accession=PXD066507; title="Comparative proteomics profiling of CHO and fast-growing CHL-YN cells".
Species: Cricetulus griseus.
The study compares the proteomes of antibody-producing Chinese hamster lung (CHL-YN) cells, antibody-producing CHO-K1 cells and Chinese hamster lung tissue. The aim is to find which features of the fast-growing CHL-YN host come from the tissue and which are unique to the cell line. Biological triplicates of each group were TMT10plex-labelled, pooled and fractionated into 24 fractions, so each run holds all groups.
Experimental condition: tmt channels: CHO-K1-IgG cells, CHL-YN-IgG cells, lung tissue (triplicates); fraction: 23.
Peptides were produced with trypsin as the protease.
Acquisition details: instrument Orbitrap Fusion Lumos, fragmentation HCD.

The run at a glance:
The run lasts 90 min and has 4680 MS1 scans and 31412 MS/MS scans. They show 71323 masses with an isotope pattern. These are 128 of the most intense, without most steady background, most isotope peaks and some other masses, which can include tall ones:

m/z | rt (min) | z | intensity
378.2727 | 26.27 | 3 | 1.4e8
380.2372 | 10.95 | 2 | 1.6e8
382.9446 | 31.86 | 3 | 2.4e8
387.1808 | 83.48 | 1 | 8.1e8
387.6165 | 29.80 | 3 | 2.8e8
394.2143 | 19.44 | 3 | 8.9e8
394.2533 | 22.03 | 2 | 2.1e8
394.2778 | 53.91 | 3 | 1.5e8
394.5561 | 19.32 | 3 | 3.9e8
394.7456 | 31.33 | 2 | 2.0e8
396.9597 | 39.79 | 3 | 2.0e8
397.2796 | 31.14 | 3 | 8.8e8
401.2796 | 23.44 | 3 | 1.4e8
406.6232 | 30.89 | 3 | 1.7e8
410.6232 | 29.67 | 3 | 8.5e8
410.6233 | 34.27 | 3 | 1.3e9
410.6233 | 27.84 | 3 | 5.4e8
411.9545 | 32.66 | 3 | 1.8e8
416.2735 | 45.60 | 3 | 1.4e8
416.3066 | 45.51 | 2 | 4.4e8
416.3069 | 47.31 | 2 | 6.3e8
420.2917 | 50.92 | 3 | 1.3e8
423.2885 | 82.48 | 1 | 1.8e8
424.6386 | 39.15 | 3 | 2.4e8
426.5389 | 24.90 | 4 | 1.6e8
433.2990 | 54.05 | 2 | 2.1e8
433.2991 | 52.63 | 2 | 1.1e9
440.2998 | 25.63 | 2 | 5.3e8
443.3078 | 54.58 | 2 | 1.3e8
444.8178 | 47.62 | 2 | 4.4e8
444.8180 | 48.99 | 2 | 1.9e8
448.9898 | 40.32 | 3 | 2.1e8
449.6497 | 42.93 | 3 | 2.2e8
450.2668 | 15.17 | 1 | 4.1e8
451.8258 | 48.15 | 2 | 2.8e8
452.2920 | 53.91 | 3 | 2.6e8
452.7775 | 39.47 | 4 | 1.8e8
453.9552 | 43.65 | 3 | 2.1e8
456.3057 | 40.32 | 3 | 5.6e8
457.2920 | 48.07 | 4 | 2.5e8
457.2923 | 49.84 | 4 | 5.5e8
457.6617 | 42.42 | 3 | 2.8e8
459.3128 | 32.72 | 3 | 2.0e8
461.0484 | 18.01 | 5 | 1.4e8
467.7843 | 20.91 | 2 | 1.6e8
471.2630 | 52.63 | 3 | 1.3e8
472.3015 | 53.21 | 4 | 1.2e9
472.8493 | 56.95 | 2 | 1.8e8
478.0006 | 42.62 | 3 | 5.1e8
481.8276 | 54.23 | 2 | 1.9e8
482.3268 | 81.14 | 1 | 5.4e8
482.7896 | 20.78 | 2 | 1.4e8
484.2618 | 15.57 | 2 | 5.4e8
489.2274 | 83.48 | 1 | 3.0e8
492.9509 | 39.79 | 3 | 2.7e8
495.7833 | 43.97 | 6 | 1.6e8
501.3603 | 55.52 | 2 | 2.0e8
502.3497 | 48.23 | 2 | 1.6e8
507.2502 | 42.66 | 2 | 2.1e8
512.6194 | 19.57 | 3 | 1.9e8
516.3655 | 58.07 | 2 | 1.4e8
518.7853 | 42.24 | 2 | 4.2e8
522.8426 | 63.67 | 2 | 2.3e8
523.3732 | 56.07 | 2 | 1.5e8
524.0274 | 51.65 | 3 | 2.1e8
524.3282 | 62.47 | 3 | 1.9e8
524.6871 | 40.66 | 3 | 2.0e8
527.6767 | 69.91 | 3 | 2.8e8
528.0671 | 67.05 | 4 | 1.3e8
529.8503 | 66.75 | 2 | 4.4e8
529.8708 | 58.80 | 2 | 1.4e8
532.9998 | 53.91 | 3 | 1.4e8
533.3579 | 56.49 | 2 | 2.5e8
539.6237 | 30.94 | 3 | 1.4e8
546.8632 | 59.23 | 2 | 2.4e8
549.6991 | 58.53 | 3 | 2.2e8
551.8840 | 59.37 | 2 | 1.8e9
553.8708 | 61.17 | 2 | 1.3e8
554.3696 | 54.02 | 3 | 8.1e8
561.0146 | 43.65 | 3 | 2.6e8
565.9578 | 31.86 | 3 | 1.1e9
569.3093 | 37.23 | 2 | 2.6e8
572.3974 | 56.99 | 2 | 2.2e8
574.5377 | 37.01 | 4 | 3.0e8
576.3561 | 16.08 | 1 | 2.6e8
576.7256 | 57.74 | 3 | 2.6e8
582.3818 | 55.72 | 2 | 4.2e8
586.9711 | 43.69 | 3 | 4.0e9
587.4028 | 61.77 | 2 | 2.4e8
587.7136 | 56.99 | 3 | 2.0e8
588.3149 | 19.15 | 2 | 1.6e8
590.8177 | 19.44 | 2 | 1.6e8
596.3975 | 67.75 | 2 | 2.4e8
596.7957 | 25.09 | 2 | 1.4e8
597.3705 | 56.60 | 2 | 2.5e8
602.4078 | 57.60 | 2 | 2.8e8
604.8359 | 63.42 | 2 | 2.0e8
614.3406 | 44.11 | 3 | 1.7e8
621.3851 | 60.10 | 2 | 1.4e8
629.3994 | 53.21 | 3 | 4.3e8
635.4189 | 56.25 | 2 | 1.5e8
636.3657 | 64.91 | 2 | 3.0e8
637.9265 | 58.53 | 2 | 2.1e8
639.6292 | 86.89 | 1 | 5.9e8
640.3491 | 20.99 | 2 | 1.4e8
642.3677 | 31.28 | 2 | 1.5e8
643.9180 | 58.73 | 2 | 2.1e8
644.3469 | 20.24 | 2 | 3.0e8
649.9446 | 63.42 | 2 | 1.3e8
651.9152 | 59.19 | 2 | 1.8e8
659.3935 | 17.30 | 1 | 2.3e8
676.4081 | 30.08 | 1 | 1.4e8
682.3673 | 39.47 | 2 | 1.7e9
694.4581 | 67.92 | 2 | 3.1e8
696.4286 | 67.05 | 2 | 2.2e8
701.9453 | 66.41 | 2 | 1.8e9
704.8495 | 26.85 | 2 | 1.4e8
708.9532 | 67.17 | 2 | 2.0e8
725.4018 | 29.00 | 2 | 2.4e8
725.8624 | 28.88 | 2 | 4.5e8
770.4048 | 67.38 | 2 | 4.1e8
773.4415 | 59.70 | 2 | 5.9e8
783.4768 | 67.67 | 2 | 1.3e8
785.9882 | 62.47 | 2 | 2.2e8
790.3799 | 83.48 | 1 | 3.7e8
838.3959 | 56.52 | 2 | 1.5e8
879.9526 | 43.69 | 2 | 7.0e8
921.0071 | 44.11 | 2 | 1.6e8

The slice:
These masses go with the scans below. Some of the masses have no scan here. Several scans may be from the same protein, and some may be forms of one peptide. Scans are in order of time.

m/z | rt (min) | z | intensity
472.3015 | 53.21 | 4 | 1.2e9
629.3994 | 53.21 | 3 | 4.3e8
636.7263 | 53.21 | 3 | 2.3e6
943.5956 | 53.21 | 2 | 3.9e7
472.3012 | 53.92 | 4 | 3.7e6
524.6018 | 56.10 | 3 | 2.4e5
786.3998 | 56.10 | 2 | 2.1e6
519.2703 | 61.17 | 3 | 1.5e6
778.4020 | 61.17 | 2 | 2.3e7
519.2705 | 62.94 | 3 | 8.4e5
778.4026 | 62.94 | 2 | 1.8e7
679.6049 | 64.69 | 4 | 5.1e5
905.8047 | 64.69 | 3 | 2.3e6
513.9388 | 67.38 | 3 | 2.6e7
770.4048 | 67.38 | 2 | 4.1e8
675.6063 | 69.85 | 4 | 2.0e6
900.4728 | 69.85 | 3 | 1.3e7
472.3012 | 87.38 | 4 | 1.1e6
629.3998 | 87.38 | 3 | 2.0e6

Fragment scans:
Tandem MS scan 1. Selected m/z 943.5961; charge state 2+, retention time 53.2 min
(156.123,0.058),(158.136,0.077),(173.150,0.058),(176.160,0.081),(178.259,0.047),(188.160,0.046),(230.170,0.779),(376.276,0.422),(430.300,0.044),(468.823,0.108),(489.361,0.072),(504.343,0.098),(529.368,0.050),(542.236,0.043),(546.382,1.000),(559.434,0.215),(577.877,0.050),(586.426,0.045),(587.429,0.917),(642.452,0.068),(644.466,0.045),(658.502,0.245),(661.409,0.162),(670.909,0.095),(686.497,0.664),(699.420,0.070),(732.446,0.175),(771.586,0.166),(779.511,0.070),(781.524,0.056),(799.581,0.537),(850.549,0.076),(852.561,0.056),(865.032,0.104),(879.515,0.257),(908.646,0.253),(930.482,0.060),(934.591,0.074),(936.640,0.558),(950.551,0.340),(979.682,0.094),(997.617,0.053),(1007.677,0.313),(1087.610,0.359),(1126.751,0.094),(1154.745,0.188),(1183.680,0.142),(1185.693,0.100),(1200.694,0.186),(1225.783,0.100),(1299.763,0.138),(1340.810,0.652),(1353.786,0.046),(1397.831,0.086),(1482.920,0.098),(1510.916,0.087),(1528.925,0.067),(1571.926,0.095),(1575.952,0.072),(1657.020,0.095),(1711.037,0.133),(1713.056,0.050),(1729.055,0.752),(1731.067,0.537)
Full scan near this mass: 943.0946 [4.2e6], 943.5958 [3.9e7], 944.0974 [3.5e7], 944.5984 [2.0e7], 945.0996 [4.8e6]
Identified fragments: y1 +K[TMT6plex] at 376.276, y2 +L at 489.361, y3 +G at 546.382, y4 +D at 661.409, y5 +A at 732.446, y6 +F at 879.515, y7 +A at 950.551, y8 +H at 1087.610, y9 +I at 1200.694, y10 +V at 1299.763, b1 +[TMT6plex]-K[TMT6plex] at 587.429, b2 +V at 686.497, b3 +I at 799.581, b4 +H at 936.640, b5 +A at 1007.677, b5^2+ at 504.343, b6 +F at 1154.745, b6^2+ at 577.877, b7 +A at 1225.783, b8 +D at 1340.810, b8^2+ at 670.909, b9 +G at 1397.831, b9^2+ at 699.420, b10 +L at 1510.916, a1 at 559.434, a2 at 658.502, a3 at 771.586, a4 at 908.646, a5 at 979.682, a6 at 1126.751, a10 at 1482.920, precursor-H2O^2+ at 934.591, cleaved tag at 230.170
Potential peptides:
  [TMT6plex]-K[TMT6plex]VIHAFADGLK[TMT6plex], 0.99
Source protein: Olfactory receptor 52Z1-like protein (H671_3g10101, A0A061I7G5)

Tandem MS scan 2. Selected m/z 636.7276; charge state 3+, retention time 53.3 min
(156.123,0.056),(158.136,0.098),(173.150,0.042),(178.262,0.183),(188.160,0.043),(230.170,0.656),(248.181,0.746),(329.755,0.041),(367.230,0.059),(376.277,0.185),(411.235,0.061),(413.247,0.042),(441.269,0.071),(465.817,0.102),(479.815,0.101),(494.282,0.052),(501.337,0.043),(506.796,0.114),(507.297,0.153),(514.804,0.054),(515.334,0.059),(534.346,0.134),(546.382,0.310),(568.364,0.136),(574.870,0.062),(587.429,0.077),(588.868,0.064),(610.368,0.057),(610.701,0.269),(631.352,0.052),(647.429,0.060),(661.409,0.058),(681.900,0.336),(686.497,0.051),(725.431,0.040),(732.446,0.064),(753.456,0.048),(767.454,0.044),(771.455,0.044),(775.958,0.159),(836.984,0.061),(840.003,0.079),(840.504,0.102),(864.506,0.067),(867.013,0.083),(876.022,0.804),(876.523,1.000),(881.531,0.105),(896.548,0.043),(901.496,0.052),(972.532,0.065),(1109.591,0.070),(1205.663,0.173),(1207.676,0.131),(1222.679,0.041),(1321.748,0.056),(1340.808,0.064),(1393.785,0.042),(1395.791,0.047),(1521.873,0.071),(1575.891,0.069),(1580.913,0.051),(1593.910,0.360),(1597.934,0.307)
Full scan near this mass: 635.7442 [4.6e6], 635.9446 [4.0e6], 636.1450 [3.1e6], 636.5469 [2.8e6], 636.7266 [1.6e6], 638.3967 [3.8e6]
Identified fragments: none made
Potential peptides: no reliable match

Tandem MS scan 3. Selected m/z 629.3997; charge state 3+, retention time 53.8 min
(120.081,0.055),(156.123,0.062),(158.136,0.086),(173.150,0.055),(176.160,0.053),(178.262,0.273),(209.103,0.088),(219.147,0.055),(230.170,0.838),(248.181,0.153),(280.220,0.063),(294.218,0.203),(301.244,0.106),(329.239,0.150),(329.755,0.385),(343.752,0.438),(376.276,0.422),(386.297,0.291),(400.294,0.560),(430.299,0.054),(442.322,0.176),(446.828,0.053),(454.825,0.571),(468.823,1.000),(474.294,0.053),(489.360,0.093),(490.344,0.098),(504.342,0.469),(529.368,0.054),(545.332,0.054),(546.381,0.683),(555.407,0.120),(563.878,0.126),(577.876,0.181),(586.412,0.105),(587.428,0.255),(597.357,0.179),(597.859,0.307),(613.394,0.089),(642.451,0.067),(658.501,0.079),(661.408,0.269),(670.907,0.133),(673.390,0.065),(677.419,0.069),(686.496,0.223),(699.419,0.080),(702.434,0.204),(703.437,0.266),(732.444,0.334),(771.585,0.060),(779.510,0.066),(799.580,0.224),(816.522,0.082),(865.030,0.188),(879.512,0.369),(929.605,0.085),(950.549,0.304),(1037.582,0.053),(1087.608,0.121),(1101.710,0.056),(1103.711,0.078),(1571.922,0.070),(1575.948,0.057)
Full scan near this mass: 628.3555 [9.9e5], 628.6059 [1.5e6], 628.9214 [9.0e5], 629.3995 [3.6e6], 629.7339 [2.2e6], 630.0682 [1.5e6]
Same neutral mass as scan 1, at another charge. Recurring here: that scan's y1, y2, y3, y4, y5, y6, y7 and y8.
Identified fragments: y1 +K[TMT6plex] at 376.276, y2 +L at 489.360, y3 +G at 546.381, y4 +D at 661.408, y5 +A at 732.444, y6 +F at 879.512, y7 +A at 950.549, y8 +H at 1087.608, b1 +[TMT6plex]-K[TMT6plex] at 587.428, b1^2+ at 294.218, b2 +V at 686.496, b2^2+ at 343.752, b3 +I at 799.580, b3^2+ at 400.294, b4^2+ +H at 468.823, b5^2+ +A at 504.342, b6^2+ +F at 577.876, b7^2+ +A at 613.394, b8^2+ +D at 670.907, b9^2+ +G at 699.419, a2 at 658.501, a3 at 771.585, internal HA at 209.103, immonium F at 120.081, cleaved tag at 230.170
Potential peptides:
  [TMT6plex]-K[TMT6plex]VIHAFADGLK[TMT6plex], 0.99
Source protein: Olfactory receptor 52Z1-like protein (H671_3g10101, A0A061I7G5)

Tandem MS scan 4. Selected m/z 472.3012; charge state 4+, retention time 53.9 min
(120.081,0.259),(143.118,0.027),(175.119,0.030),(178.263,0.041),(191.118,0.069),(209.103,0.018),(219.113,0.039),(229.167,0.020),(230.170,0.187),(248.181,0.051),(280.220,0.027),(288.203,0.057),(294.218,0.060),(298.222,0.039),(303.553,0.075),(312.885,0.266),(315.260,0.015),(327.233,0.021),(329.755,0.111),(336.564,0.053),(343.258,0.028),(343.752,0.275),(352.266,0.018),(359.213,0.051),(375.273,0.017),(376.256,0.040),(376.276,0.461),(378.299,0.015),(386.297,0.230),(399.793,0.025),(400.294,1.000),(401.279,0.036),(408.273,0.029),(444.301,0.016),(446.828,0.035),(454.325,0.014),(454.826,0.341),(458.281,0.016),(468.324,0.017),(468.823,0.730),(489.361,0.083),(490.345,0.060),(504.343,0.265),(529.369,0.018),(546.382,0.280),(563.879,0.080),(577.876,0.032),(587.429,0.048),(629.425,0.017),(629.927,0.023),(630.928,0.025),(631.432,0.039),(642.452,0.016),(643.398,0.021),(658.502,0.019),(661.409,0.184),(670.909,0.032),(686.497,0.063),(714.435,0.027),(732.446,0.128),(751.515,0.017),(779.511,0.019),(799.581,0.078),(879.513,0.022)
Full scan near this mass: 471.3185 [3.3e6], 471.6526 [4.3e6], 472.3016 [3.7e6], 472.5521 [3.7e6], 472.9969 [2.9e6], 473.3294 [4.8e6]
Same neutral mass as scan 3, at another charge and at about the same time. Recurring here: that scan's b6^2+, b8^2+, y1, y2, y3, y4, y5 and y6.
Identified fragments: y1 +K[TMT6plex] at 376.276, y2 +L at 489.361, y3 +G at 546.382, y4 +D at 661.409, y5 +A at 732.446, y6 +F at 879.513, b1 +[TMT6plex]-K[TMT6plex] at 587.429, b1^2+ at 294.218, b2 +V at 686.497, b2^2+ at 343.752, b3 +I at 799.581, b3^2+ at 400.294, b4^2+ +H at 468.823, b4^3+ at 312.885, b5^2+ +A at 504.343, b5^3+ at 336.564, b6^2+ +F at 577.876, b8^2+ +AD at 670.909, y4-H2O at 643.398, y5-H2O at 714.435, a2 at 658.502, internal AF-CO at 191.118, internal HA at 209.103, internal AF at 219.113, immonium F at 120.081, cleaved tag at 230.170
Potential peptides:
  [TMT6plex]-K[TMT6plex]VIHAFADGLK[TMT6plex], 0.99
Source protein: Olfactory receptor 52Z1-like protein (H671_3g10101, A0A061I7G5)

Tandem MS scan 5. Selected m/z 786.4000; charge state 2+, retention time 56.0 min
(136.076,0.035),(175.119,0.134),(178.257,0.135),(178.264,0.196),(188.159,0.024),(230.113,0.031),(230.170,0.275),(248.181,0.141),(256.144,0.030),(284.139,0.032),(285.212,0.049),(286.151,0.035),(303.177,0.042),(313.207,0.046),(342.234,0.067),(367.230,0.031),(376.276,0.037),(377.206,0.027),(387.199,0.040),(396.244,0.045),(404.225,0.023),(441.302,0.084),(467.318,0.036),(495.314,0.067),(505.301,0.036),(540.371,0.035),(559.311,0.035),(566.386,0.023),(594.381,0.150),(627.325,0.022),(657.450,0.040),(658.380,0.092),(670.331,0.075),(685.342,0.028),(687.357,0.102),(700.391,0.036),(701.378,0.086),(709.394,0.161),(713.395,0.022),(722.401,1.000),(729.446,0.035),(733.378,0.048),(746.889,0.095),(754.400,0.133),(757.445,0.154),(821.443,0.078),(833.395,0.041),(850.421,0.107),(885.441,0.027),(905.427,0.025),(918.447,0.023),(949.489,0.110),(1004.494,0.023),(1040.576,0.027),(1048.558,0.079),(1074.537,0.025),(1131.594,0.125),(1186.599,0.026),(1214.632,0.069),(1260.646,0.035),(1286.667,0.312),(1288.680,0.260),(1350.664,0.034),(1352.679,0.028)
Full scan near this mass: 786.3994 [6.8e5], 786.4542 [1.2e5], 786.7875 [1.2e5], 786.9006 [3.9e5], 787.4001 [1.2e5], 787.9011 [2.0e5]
Identified fragments: y1 +R at 175.119, y2 +Q at 303.177, y3 +T at 404.225, y5 +PW at 687.357, y6 +Y at 850.421, y7 +V at 949.489, y8 +V at 1048.558, b1 +[TMT6plex]-M[Oxidation] at 377.206, b5 at 885.441, y2-NH3 at 286.151, y3-NH3 at 387.199, y5-NH3 at 670.331, y6-NH3 at 833.395, y9-CH4SO at 1131.594, b3-CH4SO at 559.311, b4-CH4SO at 658.380, b5-CH4SO at 821.443, precursor-CH4SO^2+ at 754.400, immonium Y at 136.076, cleaved tag at 230.170
Potential peptides:
  [TMT6plex]-M[Oxidation]M[Oxidation]VVYPWTQR, 0.99
Source protein: Olfactory receptor 52Z1-like protein (H671_3g10101, A0A061I7G5)

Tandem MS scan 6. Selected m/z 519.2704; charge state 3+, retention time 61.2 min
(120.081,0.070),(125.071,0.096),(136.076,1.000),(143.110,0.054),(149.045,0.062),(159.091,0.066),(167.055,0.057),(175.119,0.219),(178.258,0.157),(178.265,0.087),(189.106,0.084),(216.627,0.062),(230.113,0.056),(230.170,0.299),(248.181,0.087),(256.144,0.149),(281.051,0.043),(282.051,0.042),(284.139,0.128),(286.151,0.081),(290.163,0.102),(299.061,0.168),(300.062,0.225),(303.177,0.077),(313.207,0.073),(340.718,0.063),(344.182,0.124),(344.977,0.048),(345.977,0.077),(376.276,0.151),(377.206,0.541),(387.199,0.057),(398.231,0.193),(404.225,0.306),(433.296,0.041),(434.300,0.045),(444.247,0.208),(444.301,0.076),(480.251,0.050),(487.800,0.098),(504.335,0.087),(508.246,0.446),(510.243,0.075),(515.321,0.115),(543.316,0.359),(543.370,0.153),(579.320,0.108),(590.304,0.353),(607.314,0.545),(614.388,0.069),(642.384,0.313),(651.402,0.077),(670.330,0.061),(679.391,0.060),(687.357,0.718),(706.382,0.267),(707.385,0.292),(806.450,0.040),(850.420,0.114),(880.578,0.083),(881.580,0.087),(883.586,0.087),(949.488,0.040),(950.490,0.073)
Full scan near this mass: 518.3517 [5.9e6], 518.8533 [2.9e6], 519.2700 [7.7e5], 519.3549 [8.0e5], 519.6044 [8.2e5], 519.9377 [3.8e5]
Against scan 5, this peptide measures about 16.00 Da lighter. The peaks in common include scan 5's b1, y1, y2, y3, y5, y6 and y7.
Identified fragments: y1 +R at 175.119, y2 +Q at 303.177, y3 +T at 404.225, y4 +W at 590.304, y5 +P at 687.357, y5^2+ at 344.182, y6 +Y at 850.420, y7 +V at 949.488, b1 +[TMT6plex]-M[Oxidation] at 377.206, b2 +M at 508.246, b3 +V at 607.314, b4 +V at 706.382, y2-NH3 at 286.151, y3-NH3 at 387.199, y5-NH3 at 670.330, b2-CH4SO at 444.247, b3-CH4SO at 543.316, b4-CH4SO at 642.384, a2 at 480.251, a3 at 579.320, internal TQ at 230.113, internal PW-CO at 256.144, internal PW at 284.139, immonium Y at 136.076, immonium W at 159.091, cleaved tag at 230.170
Potential peptides:
  [TMT6plex]-M[Oxidation]MVVYPWTQR, 0.98
Source protein: Olfactory receptor 52Z1-like protein (H671_3g10101, A0A061I7G5)

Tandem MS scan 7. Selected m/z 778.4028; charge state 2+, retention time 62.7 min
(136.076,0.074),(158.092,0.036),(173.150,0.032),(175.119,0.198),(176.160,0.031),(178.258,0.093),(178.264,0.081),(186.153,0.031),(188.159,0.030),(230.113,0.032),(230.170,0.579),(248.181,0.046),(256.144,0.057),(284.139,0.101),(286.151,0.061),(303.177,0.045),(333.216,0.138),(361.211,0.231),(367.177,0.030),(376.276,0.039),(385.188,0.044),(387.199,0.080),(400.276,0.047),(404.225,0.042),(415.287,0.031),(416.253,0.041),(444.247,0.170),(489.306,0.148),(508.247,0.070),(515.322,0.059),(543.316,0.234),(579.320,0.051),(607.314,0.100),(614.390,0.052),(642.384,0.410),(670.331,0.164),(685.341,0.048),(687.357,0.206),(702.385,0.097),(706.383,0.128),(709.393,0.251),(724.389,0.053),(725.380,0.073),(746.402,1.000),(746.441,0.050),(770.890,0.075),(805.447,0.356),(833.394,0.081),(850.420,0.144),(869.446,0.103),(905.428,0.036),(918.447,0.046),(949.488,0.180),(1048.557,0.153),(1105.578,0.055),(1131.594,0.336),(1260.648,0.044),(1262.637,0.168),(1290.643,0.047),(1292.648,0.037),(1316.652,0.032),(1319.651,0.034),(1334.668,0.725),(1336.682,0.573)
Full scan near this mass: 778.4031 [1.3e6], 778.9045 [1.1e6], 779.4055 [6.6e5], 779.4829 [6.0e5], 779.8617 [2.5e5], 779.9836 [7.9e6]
Same neutral mass as scan 6, at another charge. A modification may sit on another residue here, which would move the fragments between the two sites. Shared peaks include scan 6's b3, b4, y1, y2, y3, y5, y6 and y7.
Identified fragments: y1 +R at 175.119, y2 +Q at 303.177, y3 +T at 404.225, y5 +PW at 687.357, y6 +Y at 850.420, y7 +V at 949.488, y8 +V at 1048.557, b1 +[TMT6plex]-M at 361.211, b2 +M[Oxidation] at 508.247, b3 +V at 607.314, b4 +V at 706.383, b5 +Y at 869.446, y1-NH3 at 158.092, y2-NH3 at 286.151, y3-NH3 at 387.199, y5-NH3 at 670.331, y6-NH3 at 833.394, y9-CH4SO at 1131.594, b2-CH4SO at 444.247, b3-CH4SO at 543.316, b4-CH4SO at 642.384, b5-CH4SO at 805.447, a1 at 333.216, a3 at 579.320, precursor-CH4SO^2+ at 746.402, internal PWT-H2O at 367.177, internal PWT at 385.188, immonium Y at 136.076, cleaved tag at 230.170
Potential peptides:
  [TMT6plex]-MM[Oxidation]VVYPWTQR, 0.98
Source protein: Olfactory receptor 52Z1-like protein (H671_3g10101, A0A061I7G5)

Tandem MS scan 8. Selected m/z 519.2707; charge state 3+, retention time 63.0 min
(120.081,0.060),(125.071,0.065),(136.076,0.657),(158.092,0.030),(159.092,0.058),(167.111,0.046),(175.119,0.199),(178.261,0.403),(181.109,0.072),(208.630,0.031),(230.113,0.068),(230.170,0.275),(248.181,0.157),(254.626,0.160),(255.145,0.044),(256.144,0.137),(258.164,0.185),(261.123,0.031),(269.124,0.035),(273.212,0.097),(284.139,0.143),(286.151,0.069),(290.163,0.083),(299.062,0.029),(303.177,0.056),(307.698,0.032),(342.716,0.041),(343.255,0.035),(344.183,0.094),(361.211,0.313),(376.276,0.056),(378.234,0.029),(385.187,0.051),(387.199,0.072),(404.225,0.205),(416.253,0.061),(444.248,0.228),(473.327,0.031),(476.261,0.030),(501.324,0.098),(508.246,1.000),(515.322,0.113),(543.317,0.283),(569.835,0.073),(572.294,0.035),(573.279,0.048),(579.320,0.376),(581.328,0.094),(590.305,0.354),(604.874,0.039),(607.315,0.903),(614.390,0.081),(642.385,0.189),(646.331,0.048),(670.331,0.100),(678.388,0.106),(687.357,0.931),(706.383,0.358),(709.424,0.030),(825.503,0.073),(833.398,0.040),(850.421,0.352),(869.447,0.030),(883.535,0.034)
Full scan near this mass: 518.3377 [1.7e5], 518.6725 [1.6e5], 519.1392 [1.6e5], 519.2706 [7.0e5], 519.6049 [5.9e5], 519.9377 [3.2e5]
Same neutral mass as scan 7, in a different charge state and at about the same time. The peaks in common include scan 7's b3, b4, b5, y1, y2, y3, y5 and y6.
Identified fragments: y1 +R at 175.119, y2 +Q at 303.177, y3 +T at 404.225, y4 +W at 590.305, y5 +P at 687.357, y5^2+ at 344.183, y6 +Y at 850.421, b1 +[TMT6plex]-M at 361.211, b2 +M[Oxidation] at 508.246, b3 +V at 607.315, b4 +V at 706.383, b5 +Y at 869.447, y1-NH3 at 158.092, y2-NH3 at 286.151, y3-NH3 at 387.199, y4-H2O at 572.294, y4-NH3 at 573.279, y5-NH3 at 670.331, y6-NH3 at 833.398, b2-CH4SO at 444.248, b3-CH4SO at 543.317, b4-CH4SO at 642.385, a3 at 579.320, a4 at 678.388, internal TQ at 230.113, internal PW-CO at 256.144, internal YP at 261.123, internal PW at 284.139, internal PWT at 385.187, immonium Y at 136.076, immonium W at 159.092, cleaved tag at 230.170
Potential peptides:
  [TMT6plex]-MM[Oxidation]VVYPWTQR, 0.99
Source protein: Olfactory receptor 52Z1-like protein (H671_3g10101, A0A061I7G5)

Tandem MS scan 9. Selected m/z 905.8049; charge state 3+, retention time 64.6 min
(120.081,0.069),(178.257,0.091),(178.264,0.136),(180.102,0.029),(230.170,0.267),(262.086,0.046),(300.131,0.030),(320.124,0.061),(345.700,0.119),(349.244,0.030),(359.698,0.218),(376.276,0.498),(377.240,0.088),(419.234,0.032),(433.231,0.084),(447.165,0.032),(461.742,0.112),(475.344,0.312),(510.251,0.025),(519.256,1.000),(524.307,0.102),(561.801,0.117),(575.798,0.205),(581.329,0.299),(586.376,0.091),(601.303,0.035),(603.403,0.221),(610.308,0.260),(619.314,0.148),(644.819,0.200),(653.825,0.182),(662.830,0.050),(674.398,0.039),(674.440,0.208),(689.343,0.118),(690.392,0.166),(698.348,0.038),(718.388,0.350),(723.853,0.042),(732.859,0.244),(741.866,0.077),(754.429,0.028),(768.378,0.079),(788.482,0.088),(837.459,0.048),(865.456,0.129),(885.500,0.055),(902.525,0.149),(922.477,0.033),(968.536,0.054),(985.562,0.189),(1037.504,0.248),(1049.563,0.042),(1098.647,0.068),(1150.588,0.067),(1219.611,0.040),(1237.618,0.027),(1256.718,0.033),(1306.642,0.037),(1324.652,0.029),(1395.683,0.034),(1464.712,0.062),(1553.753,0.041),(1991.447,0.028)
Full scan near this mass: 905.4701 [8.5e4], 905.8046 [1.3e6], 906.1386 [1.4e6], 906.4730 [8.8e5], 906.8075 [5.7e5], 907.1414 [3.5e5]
Identified fragments: y1 +K[TMT6plex] at 376.276, y2 +V at 475.344, y3 +Q at 603.403, y4 +A at 674.440, y5 +N at 788.482, y6 +N at 902.525, y7 +M[Oxidation] at 1049.563, b1 +[TMT6plex]-F at 377.240, b2 +F at 524.307, b3 +G at 581.329, b4 +H at 718.388, b4^2+ at 359.698, b5 +F at 865.456, b5^2+ at 433.231, b6 +G at 922.477, b6^2+ at 461.742, b7 +D at 1037.504, b7^2+ at 519.256, b8 +L at 1150.588, b8^2+ at 575.798, b9 +S at 1237.618, b9^2+ at 619.314, b10 +S at 1324.652, b10^2+ at 662.830, b11 +A at 1395.683, b11^2+ at 698.348, b12^2+ +S at 741.866, b13 +A at 1553.753, y3-NH3 at 586.376, y6-NH3 at 885.500, y7-CH4SO at 985.562, y8-CH4SO at 1098.647, y10-CH4SO at 1256.718, b7-H2O^2+ at 510.251, b9-H2O at 1219.611, b9-H2O^2+ at 610.308, b10-H2O at 1306.642, b10-H2O^2+ at 653.825, b11-H2O^2+ at 689.343, b12-H2O at 1464.712, b12-H2O^2+ at 732.859, b13-H2O^2+ at 768.378, a1 at 349.244, a4 at 690.392, a5 at 837.459, internal M[Oxidation]N at 262.086, internal NNA at 300.131, internal FGD at 320.124, internal M[Oxidation]NNA at 447.165, immonium F at 120.081, cleaved tag at 230.170
Potential peptides:
  [TMT6plex]-FFGHFGDLSSASAIM[Oxidation]NNAQVK[TMT6plex], 0.99
Source protein: Olfactory receptor 52Z1-like protein (H671_3g10101, A0A061I7G5)

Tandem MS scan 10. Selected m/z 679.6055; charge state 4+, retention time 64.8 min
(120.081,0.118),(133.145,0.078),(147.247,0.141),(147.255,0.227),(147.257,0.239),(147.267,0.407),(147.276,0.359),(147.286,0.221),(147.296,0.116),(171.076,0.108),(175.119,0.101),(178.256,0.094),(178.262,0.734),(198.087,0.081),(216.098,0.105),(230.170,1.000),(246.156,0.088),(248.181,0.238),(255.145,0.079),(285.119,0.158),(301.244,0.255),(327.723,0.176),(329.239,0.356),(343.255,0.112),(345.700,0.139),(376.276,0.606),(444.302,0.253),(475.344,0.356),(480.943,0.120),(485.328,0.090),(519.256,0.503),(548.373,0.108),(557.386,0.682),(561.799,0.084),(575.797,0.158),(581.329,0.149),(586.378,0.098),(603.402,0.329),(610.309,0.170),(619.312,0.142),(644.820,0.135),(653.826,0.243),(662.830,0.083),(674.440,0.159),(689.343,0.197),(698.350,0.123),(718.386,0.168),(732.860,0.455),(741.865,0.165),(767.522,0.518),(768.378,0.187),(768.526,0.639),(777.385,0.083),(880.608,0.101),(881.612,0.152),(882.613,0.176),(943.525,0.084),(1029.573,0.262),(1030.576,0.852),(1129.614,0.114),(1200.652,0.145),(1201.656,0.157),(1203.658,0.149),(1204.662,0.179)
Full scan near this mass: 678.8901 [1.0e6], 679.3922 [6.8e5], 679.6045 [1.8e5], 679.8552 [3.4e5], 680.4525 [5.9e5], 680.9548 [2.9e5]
The same neutral mass as scan 9, at another charge and at about the same time. Shared peaks include that scan's b9^2+, b10^2+, b11^2+, b12^2+, y1, y2, y3 and y4.
Identified fragments: y1 +K[TMT6plex] at 376.276, y2 +V at 475.344, y3 +Q at 603.402, y4 +A at 674.440, b3 +[TMT6plex]-FFG at 581.329, b4 +H at 718.386, b7^2+ +FGD at 519.256, b8^2+ +L at 575.797, b9^2+ +S at 619.312, b10^2+ +S at 662.830, b11^2+ +A at 698.350, b12^2+ +S at 741.865, b13^2+ +A at 777.385, y3-NH3 at 586.378, b9-H2O^2+ at 610.309, b10-H2O^2+ at 653.826, b11-H2O^2+ at 689.343, b12-H2O^2+ at 732.860, b13-H2O^2+ at 768.378, immonium F at 120.081, cleaved tag at 230.170
Potential peptides:
  [TMT6plex]-FFGHFGDLSSASAIM[Oxidation]NNAQVK[TMT6plex], 0.99
Source protein: Olfactory receptor 52Z1-like protein (H671_3g10101, A0A061I7G5)

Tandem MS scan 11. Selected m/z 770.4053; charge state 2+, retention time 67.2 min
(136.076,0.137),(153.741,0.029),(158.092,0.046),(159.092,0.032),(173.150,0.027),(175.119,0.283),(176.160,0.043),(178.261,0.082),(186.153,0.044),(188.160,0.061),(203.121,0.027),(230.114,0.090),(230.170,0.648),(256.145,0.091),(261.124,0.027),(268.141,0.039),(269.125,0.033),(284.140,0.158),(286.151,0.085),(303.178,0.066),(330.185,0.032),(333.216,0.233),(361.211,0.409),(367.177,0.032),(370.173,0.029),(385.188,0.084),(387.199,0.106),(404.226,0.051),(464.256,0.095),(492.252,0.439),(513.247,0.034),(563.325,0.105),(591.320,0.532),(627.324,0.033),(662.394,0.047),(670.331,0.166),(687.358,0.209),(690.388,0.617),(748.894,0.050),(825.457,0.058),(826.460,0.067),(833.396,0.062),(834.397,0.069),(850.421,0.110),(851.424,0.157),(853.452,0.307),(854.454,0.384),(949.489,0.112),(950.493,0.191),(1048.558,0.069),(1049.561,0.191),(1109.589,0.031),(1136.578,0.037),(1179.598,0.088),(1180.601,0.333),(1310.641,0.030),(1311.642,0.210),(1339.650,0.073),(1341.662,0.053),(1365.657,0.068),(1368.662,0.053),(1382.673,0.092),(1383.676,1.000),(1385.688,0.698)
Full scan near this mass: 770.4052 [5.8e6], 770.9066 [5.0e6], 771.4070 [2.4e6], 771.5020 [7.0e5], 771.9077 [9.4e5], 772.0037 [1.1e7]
Compared with scan 6, this peptide measures about 15.99 Da lighter. The peaks in common include that scan's y1, y2, y3, y5, y6 and y7. Shifted by that mass: scan 6's b1 to 361.211, b2 to 492.252, b3 to 591.320, b4 to 690.388.
Identified fragments: y1 +R at 175.119, y2 +Q at 303.178, y3 +T at 404.226, y5 +PW at 687.358, y6 +Y at 850.421, y7 +V at 949.489, y8 +V at 1048.558, y9 +M at 1179.598, b1 +[TMT6plex]-M at 361.211, b2 +M at 492.252, b3 +V at 591.320, b4 +V at 690.388, b5 +Y at 853.452, b7 +PW at 1136.578, y1-NH3 at 158.092, y2-NH3 at 286.151, y3-NH3 at 387.199, y5-NH3 at 670.331, y6-NH3 at 833.396, a1 at 333.216, a2 at 464.256, a3 at 563.325, a4 at 662.394, a5 at 825.457, internal TQ at 230.114, internal PW-CO at 256.145, internal YP at 261.124, internal PW at 284.140, internal MVV at 330.185, internal PWT-H2O at 367.177, internal PWT at 385.188, internal PWTQ at 513.247, immonium Y at 136.076, immonium W at 159.092, cleaved tag at 230.170
Potential peptides:
  [TMT6plex]-MMVVYPWTQR, 0.99
Source protein: Olfactory receptor 52Z1-like protein (H671_3g10101, A0A061I7G5)

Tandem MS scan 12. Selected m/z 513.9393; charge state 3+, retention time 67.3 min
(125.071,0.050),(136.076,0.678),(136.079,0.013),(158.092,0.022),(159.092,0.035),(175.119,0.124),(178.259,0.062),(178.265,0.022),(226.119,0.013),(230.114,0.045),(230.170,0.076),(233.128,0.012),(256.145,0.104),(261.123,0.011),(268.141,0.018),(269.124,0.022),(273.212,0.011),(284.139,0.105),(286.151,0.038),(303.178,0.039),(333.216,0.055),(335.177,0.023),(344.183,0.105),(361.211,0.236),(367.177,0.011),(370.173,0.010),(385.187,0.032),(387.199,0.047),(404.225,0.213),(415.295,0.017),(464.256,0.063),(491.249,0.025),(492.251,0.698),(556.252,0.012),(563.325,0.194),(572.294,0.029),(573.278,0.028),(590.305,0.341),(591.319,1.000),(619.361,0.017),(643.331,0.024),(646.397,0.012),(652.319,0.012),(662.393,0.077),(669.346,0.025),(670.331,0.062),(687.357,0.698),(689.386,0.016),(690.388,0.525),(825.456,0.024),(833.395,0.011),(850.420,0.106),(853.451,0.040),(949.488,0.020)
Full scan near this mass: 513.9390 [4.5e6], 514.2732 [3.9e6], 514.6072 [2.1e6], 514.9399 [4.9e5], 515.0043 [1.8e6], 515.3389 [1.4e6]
Same neutral mass as scan 11, in a different charge state and at about the same time. Shared peaks include scan 11's b4, b5, y1, y2, y3, y5, y6 and y7.
Identified fragments: y1 +R at 175.119, y2 +Q at 303.178, y3 +T at 404.225, y4 +W at 590.305, y5 +P at 687.357, y5^2+ at 344.183, y6 +Y at 850.420, y7 +V at 949.488, b1 +[TMT6plex]-M at 361.211, b2 +M at 492.251, b3 +V at 591.319, b4 +V at 690.388, b5 +Y at 853.451, y1-NH3 at 158.092, y2-NH3 at 286.151, y3-NH3 at 387.199, y4-H2O at 572.294, y4-NH3 at 573.278, y5-H2O at 669.346, y5-NH3 at 670.331, y5-H2O^2+ at 335.177, y6-NH3 at 833.395, a1 at 333.216, a2 at 464.256, a3 at 563.325, a4 at 662.393, a5 at 825.456, internal TQ at 230.114, internal YP-CO at 233.128, internal PW-CO at 256.145, internal YP at 261.123, internal PW at 284.139, internal PWT-H2O at 367.177, internal PWT at 385.187, immonium Y at 136.076, immonium W at 159.092, cleaved tag at 230.170
Potential peptides:
  [TMT6plex]-MMVVYPWTQR, 0.99
Source protein: Olfactory receptor 52Z1-like protein (H671_3g10101, A0A061I7G5)

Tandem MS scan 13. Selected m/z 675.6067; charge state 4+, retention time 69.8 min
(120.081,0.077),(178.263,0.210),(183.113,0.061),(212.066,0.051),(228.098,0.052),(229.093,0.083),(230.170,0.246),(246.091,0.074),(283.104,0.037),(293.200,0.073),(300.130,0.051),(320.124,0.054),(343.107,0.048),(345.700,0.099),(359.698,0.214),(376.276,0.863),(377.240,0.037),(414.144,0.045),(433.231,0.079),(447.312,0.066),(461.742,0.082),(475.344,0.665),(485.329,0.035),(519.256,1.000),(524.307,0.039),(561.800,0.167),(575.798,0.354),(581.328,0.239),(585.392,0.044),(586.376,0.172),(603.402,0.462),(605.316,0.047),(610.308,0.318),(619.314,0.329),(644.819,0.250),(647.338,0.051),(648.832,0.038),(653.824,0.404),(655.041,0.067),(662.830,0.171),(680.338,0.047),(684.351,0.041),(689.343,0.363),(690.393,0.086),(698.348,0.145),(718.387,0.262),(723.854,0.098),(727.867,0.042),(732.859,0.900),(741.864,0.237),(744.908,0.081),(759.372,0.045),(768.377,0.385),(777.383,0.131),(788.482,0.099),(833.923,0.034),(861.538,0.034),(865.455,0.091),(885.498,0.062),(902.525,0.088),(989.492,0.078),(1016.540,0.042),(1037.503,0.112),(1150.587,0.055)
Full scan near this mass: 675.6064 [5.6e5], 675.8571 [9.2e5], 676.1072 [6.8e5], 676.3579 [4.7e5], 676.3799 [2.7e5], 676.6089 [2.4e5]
Compared with scan 9, the neutral mass is about 16.00 Da lighter. Shared peaks include that scan's b10^2+, b11^2+, b12^2+, y1, y2, y3, y5 and y6.
Identified fragments: y1 +K[TMT6plex] at 376.276, y2 +V at 475.344, y3 +Q at 603.402, y5 +NA at 788.482, y6 +N at 902.525, b1 +[TMT6plex]-F at 377.240, b2 +F at 524.307, b3 +G at 581.328, b4 +H at 718.387, b4^2+ at 359.698, b5 +F at 865.455, b5^2+ at 433.231, b6^2+ +G at 461.742, b7 +D at 1037.503, b7^2+ at 519.256, b8 +L at 1150.587, b8^2+ at 575.798, b9^2+ +S at 619.314, b10^2+ +S at 662.830, b11^2+ +A at 698.348, b12^2+ +S at 741.864, b13^2+ +A at 777.383, b14^2+ +I at 833.923, y3-H2O at 585.392, y3-NH3 at 586.376, y6-NH3 at 885.498, y7-NH3 at 1016.540, b9-H2O^2+ at 610.308, b10-H2O^2+ at 653.824, b11-H2O^2+ at 689.343, b12-H2O^2+ at 732.859, b13-H2O^2+ at 768.377, a4 at 690.393, internal NN at 229.093, internal MN at 246.091, internal NNA at 300.130, internal FGD at 320.124, immonium F at 120.081, cleaved tag at 230.170
Potential peptides:
  [TMT6plex]-FFGHFGDLSSASAIMNNAQVK[TMT6plex], 0.99
Source protein: Olfactory receptor 52Z1-like protein (H671_3g10101, A0A061I7G5)

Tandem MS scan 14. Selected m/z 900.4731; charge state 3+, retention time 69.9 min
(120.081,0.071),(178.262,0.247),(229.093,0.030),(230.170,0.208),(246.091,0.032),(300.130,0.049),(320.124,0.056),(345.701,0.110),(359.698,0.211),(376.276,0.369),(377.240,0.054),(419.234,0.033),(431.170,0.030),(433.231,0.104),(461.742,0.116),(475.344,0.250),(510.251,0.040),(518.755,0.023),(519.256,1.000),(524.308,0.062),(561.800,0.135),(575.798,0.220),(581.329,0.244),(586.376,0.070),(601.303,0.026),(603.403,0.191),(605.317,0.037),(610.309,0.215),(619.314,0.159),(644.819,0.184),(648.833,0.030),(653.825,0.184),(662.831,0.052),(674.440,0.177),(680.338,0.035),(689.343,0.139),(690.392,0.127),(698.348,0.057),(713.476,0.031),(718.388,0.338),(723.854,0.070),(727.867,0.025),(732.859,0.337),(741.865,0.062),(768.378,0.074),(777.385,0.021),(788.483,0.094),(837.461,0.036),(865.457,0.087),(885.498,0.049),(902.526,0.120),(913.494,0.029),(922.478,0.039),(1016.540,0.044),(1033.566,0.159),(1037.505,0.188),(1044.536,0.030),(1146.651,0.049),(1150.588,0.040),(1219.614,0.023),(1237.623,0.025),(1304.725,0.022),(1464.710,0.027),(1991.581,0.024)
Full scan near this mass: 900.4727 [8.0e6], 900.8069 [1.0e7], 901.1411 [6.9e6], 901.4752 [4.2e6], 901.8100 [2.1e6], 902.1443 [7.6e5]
The same neutral mass as scan 13, in a different charge state and at about the same time. The peaks in common include scan 13's b11^2+, b12^2+, b13^2+, y1, y2, y3, y5 and y6.
Identified fragments: y1 +K[TMT6plex] at 376.276, y2 +V at 475.344, y3 +Q at 603.403, y4 +A at 674.440, y5 +N at 788.483, y6 +N at 902.526, y7 +M at 1033.566, y8 +I at 1146.651, y10 +SA at 1304.725, b1 +[TMT6plex]-F at 377.240, b2 +F at 524.308, b3 +G at 581.329, b4 +H at 718.388, b4^2+ at 359.698, b5 +F at 865.457, b5^2+ at 433.231, b6 +G at 922.478, b6^2+ at 461.742, b7 +D at 1037.505, b7^2+ at 519.256, b8 +L at 1150.588, b8^2+ at 575.798, b9 +S at 1237.623, b9^2+ at 619.314, b10^2+ +S at 662.831, b11^2+ +A at 698.348, b12^2+ +S at 741.865, b13^2+ +A at 777.385, y3-NH3 at 586.376, y6-NH3 at 885.498, y7-NH3 at 1016.540, b7-H2O^2+ at 510.251, b9-H2O at 1219.614, b9-H2O^2+ at 610.309, b10-H2O^2+ at 653.825, b11-H2O^2+ at 689.343, b12-H2O at 1464.710, b12-H2O^2+ at 732.859, b13-H2O^2+ at 768.378, a4 at 690.392, a5 at 837.461, internal NN at 229.093, internal MN at 246.091, internal NNA at 300.130, internal FGD at 320.124, internal MNNA at 431.170, immonium F at 120.081, cleaved tag at 230.170
Potential peptides:
  [TMT6plex]-FFGHFGDLSSASAIMNNAQVK[TMT6plex], 0.99
Source protein: Olfactory receptor 52Z1-like protein (H671_3g10101, A0A061I7G5)

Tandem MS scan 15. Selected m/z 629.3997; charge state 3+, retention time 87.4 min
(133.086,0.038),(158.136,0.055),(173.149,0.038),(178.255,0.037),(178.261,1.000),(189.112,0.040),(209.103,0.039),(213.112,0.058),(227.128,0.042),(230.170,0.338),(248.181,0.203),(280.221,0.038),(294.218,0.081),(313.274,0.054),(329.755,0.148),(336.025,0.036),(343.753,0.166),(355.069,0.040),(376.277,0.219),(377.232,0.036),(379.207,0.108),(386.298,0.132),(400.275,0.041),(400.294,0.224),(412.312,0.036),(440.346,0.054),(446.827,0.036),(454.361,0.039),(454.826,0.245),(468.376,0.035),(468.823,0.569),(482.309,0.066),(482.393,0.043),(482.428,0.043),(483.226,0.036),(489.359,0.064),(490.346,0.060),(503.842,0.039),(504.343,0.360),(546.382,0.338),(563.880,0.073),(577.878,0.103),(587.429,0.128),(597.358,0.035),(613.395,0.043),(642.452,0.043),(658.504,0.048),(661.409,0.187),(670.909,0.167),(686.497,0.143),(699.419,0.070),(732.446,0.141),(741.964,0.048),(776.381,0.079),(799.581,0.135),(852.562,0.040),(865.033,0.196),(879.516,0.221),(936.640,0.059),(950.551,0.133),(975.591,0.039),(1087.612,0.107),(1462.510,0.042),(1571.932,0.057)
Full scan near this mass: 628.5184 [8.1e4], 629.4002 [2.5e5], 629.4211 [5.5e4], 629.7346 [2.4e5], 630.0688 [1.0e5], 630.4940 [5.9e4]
Same precursor as scan 3, but 34 min later. The peaks in common include scan 3's y1, y2, y3, y4, y5, y6, y7 and y8.
Identified fragments: y1 +K[TMT6plex] at 376.277, y2 +L at 489.359, y3 +G at 546.382, y4 +D at 661.409, y5 +A at 732.446, y6 +F at 879.516, y7 +A at 950.551, y8 +H at 1087.612, b1 +[TMT6plex]-K[TMT6plex] at 587.429, b1^2+ at 294.218, b2 +V at 686.497, b2^2+ at 343.753, b3 +I at 799.581, b3^2+ at 400.294, b4 +H at 936.640, b4^2+ at 468.823, b5^2+ +A at 504.343, b6^2+ +F at 577.878, b7^2+ +A at 613.395, b8^2+ +D at 670.909, b9^2+ +G at 699.419, a2 at 658.504, internal HA at 209.103, cleaved tag at 230.170
Potential peptides:
  [TMT6plex]-K[TMT6plex]VIHAFADGLK[TMT6plex], 0.99
Source protein: Olfactory receptor 52Z1-like protein (H671_3g10101, A0A061I7G5)

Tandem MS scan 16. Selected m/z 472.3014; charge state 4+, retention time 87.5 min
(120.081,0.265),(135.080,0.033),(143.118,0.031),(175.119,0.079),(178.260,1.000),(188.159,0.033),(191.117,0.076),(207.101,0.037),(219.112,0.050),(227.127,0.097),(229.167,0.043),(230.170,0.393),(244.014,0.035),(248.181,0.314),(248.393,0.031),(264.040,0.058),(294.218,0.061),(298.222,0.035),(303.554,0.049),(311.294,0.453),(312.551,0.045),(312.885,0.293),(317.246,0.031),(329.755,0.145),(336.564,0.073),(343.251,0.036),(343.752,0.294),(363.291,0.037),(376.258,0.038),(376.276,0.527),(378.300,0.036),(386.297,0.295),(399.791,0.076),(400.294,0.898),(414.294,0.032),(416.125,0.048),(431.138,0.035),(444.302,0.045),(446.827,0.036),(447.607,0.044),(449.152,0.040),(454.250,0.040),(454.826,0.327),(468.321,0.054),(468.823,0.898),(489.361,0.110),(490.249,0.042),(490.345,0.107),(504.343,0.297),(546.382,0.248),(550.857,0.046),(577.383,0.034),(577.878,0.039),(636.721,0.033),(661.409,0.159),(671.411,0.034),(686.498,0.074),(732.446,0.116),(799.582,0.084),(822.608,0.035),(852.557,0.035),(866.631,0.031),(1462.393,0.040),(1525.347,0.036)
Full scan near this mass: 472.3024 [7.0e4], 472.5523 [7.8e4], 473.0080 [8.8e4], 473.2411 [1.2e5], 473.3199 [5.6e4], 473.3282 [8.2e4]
The same neutral mass as scan 3, in a different charge state, but 34 min later. The peaks in common include that scan's b4^2+, b5^2+, b6^2+, y1, y2, y3, y4 and y5.
Identified fragments: y1 +K[TMT6plex] at 376.276, y2 +L at 489.361, y3 +G at 546.382, y4 +D at 661.409, y5 +A at 732.446, b1^2+ +[TMT6plex]-K[TMT6plex] at 294.218, b2 +V at 686.498, b2^2+ at 343.752, b3 +I at 799.582, b3^2+ at 400.294, b4^2+ +H at 468.823, b4^3+ at 312.885, b5^2+ +A at 504.343, b5^3+ at 336.564, b6^2+ +F at 577.878, b8^3+ +AD at 447.607, internal AF-CO at 191.117, internal AF at 219.112, immonium F at 120.081, cleaved tag at 230.170
Potential peptides:
  [TMT6plex]-K[TMT6plex]VIHAFADGLK[TMT6plex], 0.99
Source protein: Olfactory receptor 52Z1-like protein (H671_3g10101, A0A061I7G5)

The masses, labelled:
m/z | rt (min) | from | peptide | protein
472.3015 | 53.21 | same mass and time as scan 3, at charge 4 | [TMT6plex]-K[TMT6plex]VIHAFADGLK[TMT6plex] | Olfactory receptor 52Z1-like protein (A0A061I7G5)
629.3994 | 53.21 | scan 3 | [TMT6plex]-K[TMT6plex]VIHAFADGLK[TMT6plex] | Olfactory receptor 52Z1-like protein (A0A061I7G5)
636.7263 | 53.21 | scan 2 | unknown | -
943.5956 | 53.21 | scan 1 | [TMT6plex]-K[TMT6plex]VIHAFADGLK[TMT6plex] | Olfactory receptor 52Z1-like protein (A0A061I7G5)
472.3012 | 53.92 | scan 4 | [TMT6plex]-K[TMT6plex]VIHAFADGLK[TMT6plex] | Olfactory receptor 52Z1-like protein (A0A061I7G5)
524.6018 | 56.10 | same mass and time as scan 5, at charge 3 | [TMT6plex]-M[Oxidation]M[Oxidation]VVYPWTQR | Olfactory receptor 52Z1-like protein (A0A061I7G5)
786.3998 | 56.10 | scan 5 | [TMT6plex]-M[Oxidation]M[Oxidation]VVYPWTQR | Olfactory receptor 52Z1-like protein (A0A061I7G5)
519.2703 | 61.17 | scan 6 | [TMT6plex]-M[Oxidation]MVVYPWTQR | Olfactory receptor 52Z1-like protein (A0A061I7G5)
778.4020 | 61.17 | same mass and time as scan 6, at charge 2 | [TMT6plex]-M[Oxidation]MVVYPWTQR | Olfactory receptor 52Z1-like protein (A0A061I7G5)
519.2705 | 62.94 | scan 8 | [TMT6plex]-MM[Oxidation]VVYPWTQR | Olfactory receptor 52Z1-like protein (A0A061I7G5)
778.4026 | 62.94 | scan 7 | [TMT6plex]-MM[Oxidation]VVYPWTQR | Olfactory receptor 52Z1-like protein (A0A061I7G5)
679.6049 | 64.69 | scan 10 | [TMT6plex]-FFGHFGDLSSASAIM[Oxidation]NNAQVK[TMT6plex] | Olfactory receptor 52Z1-like protein (A0A061I7G5)
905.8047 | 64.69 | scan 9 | [TMT6plex]-FFGHFGDLSSASAIM[Oxidation]NNAQVK[TMT6plex] | Olfactory receptor 52Z1-like protein (A0A061I7G5)
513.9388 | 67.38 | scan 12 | [TMT6plex]-MMVVYPWTQR | Olfactory receptor 52Z1-like protein (A0A061I7G5)
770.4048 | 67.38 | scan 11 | [TMT6plex]-MMVVYPWTQR | Olfactory receptor 52Z1-like protein (A0A061I7G5)
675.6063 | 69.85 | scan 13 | [TMT6plex]-FFGHFGDLSSASAIMNNAQVK[TMT6plex] | Olfactory receptor 52Z1-like protein (A0A061I7G5)
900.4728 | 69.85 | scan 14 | [TMT6plex]-FFGHFGDLSSASAIMNNAQVK[TMT6plex] | Olfactory receptor 52Z1-like protein (A0A061I7G5)
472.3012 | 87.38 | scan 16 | [TMT6plex]-K[TMT6plex]VIHAFADGLK[TMT6plex] | Olfactory receptor 52Z1-like protein (A0A061I7G5)
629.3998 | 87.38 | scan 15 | [TMT6plex]-K[TMT6plex]VIHAFADGLK[TMT6plex] | Olfactory receptor 52Z1-like protein (A0A061I7G5)

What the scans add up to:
- Scans 1, 3, 4, 5, 6, 7, 8, 9, 10, 11, 12, 13, 14, 15 and 16: 3 peptides of Olfactory receptor 52Z1-like protein (H671_3g10101, A0A061I7G5). These scans cover residues 32-62 and 67-77 of its 706 residues.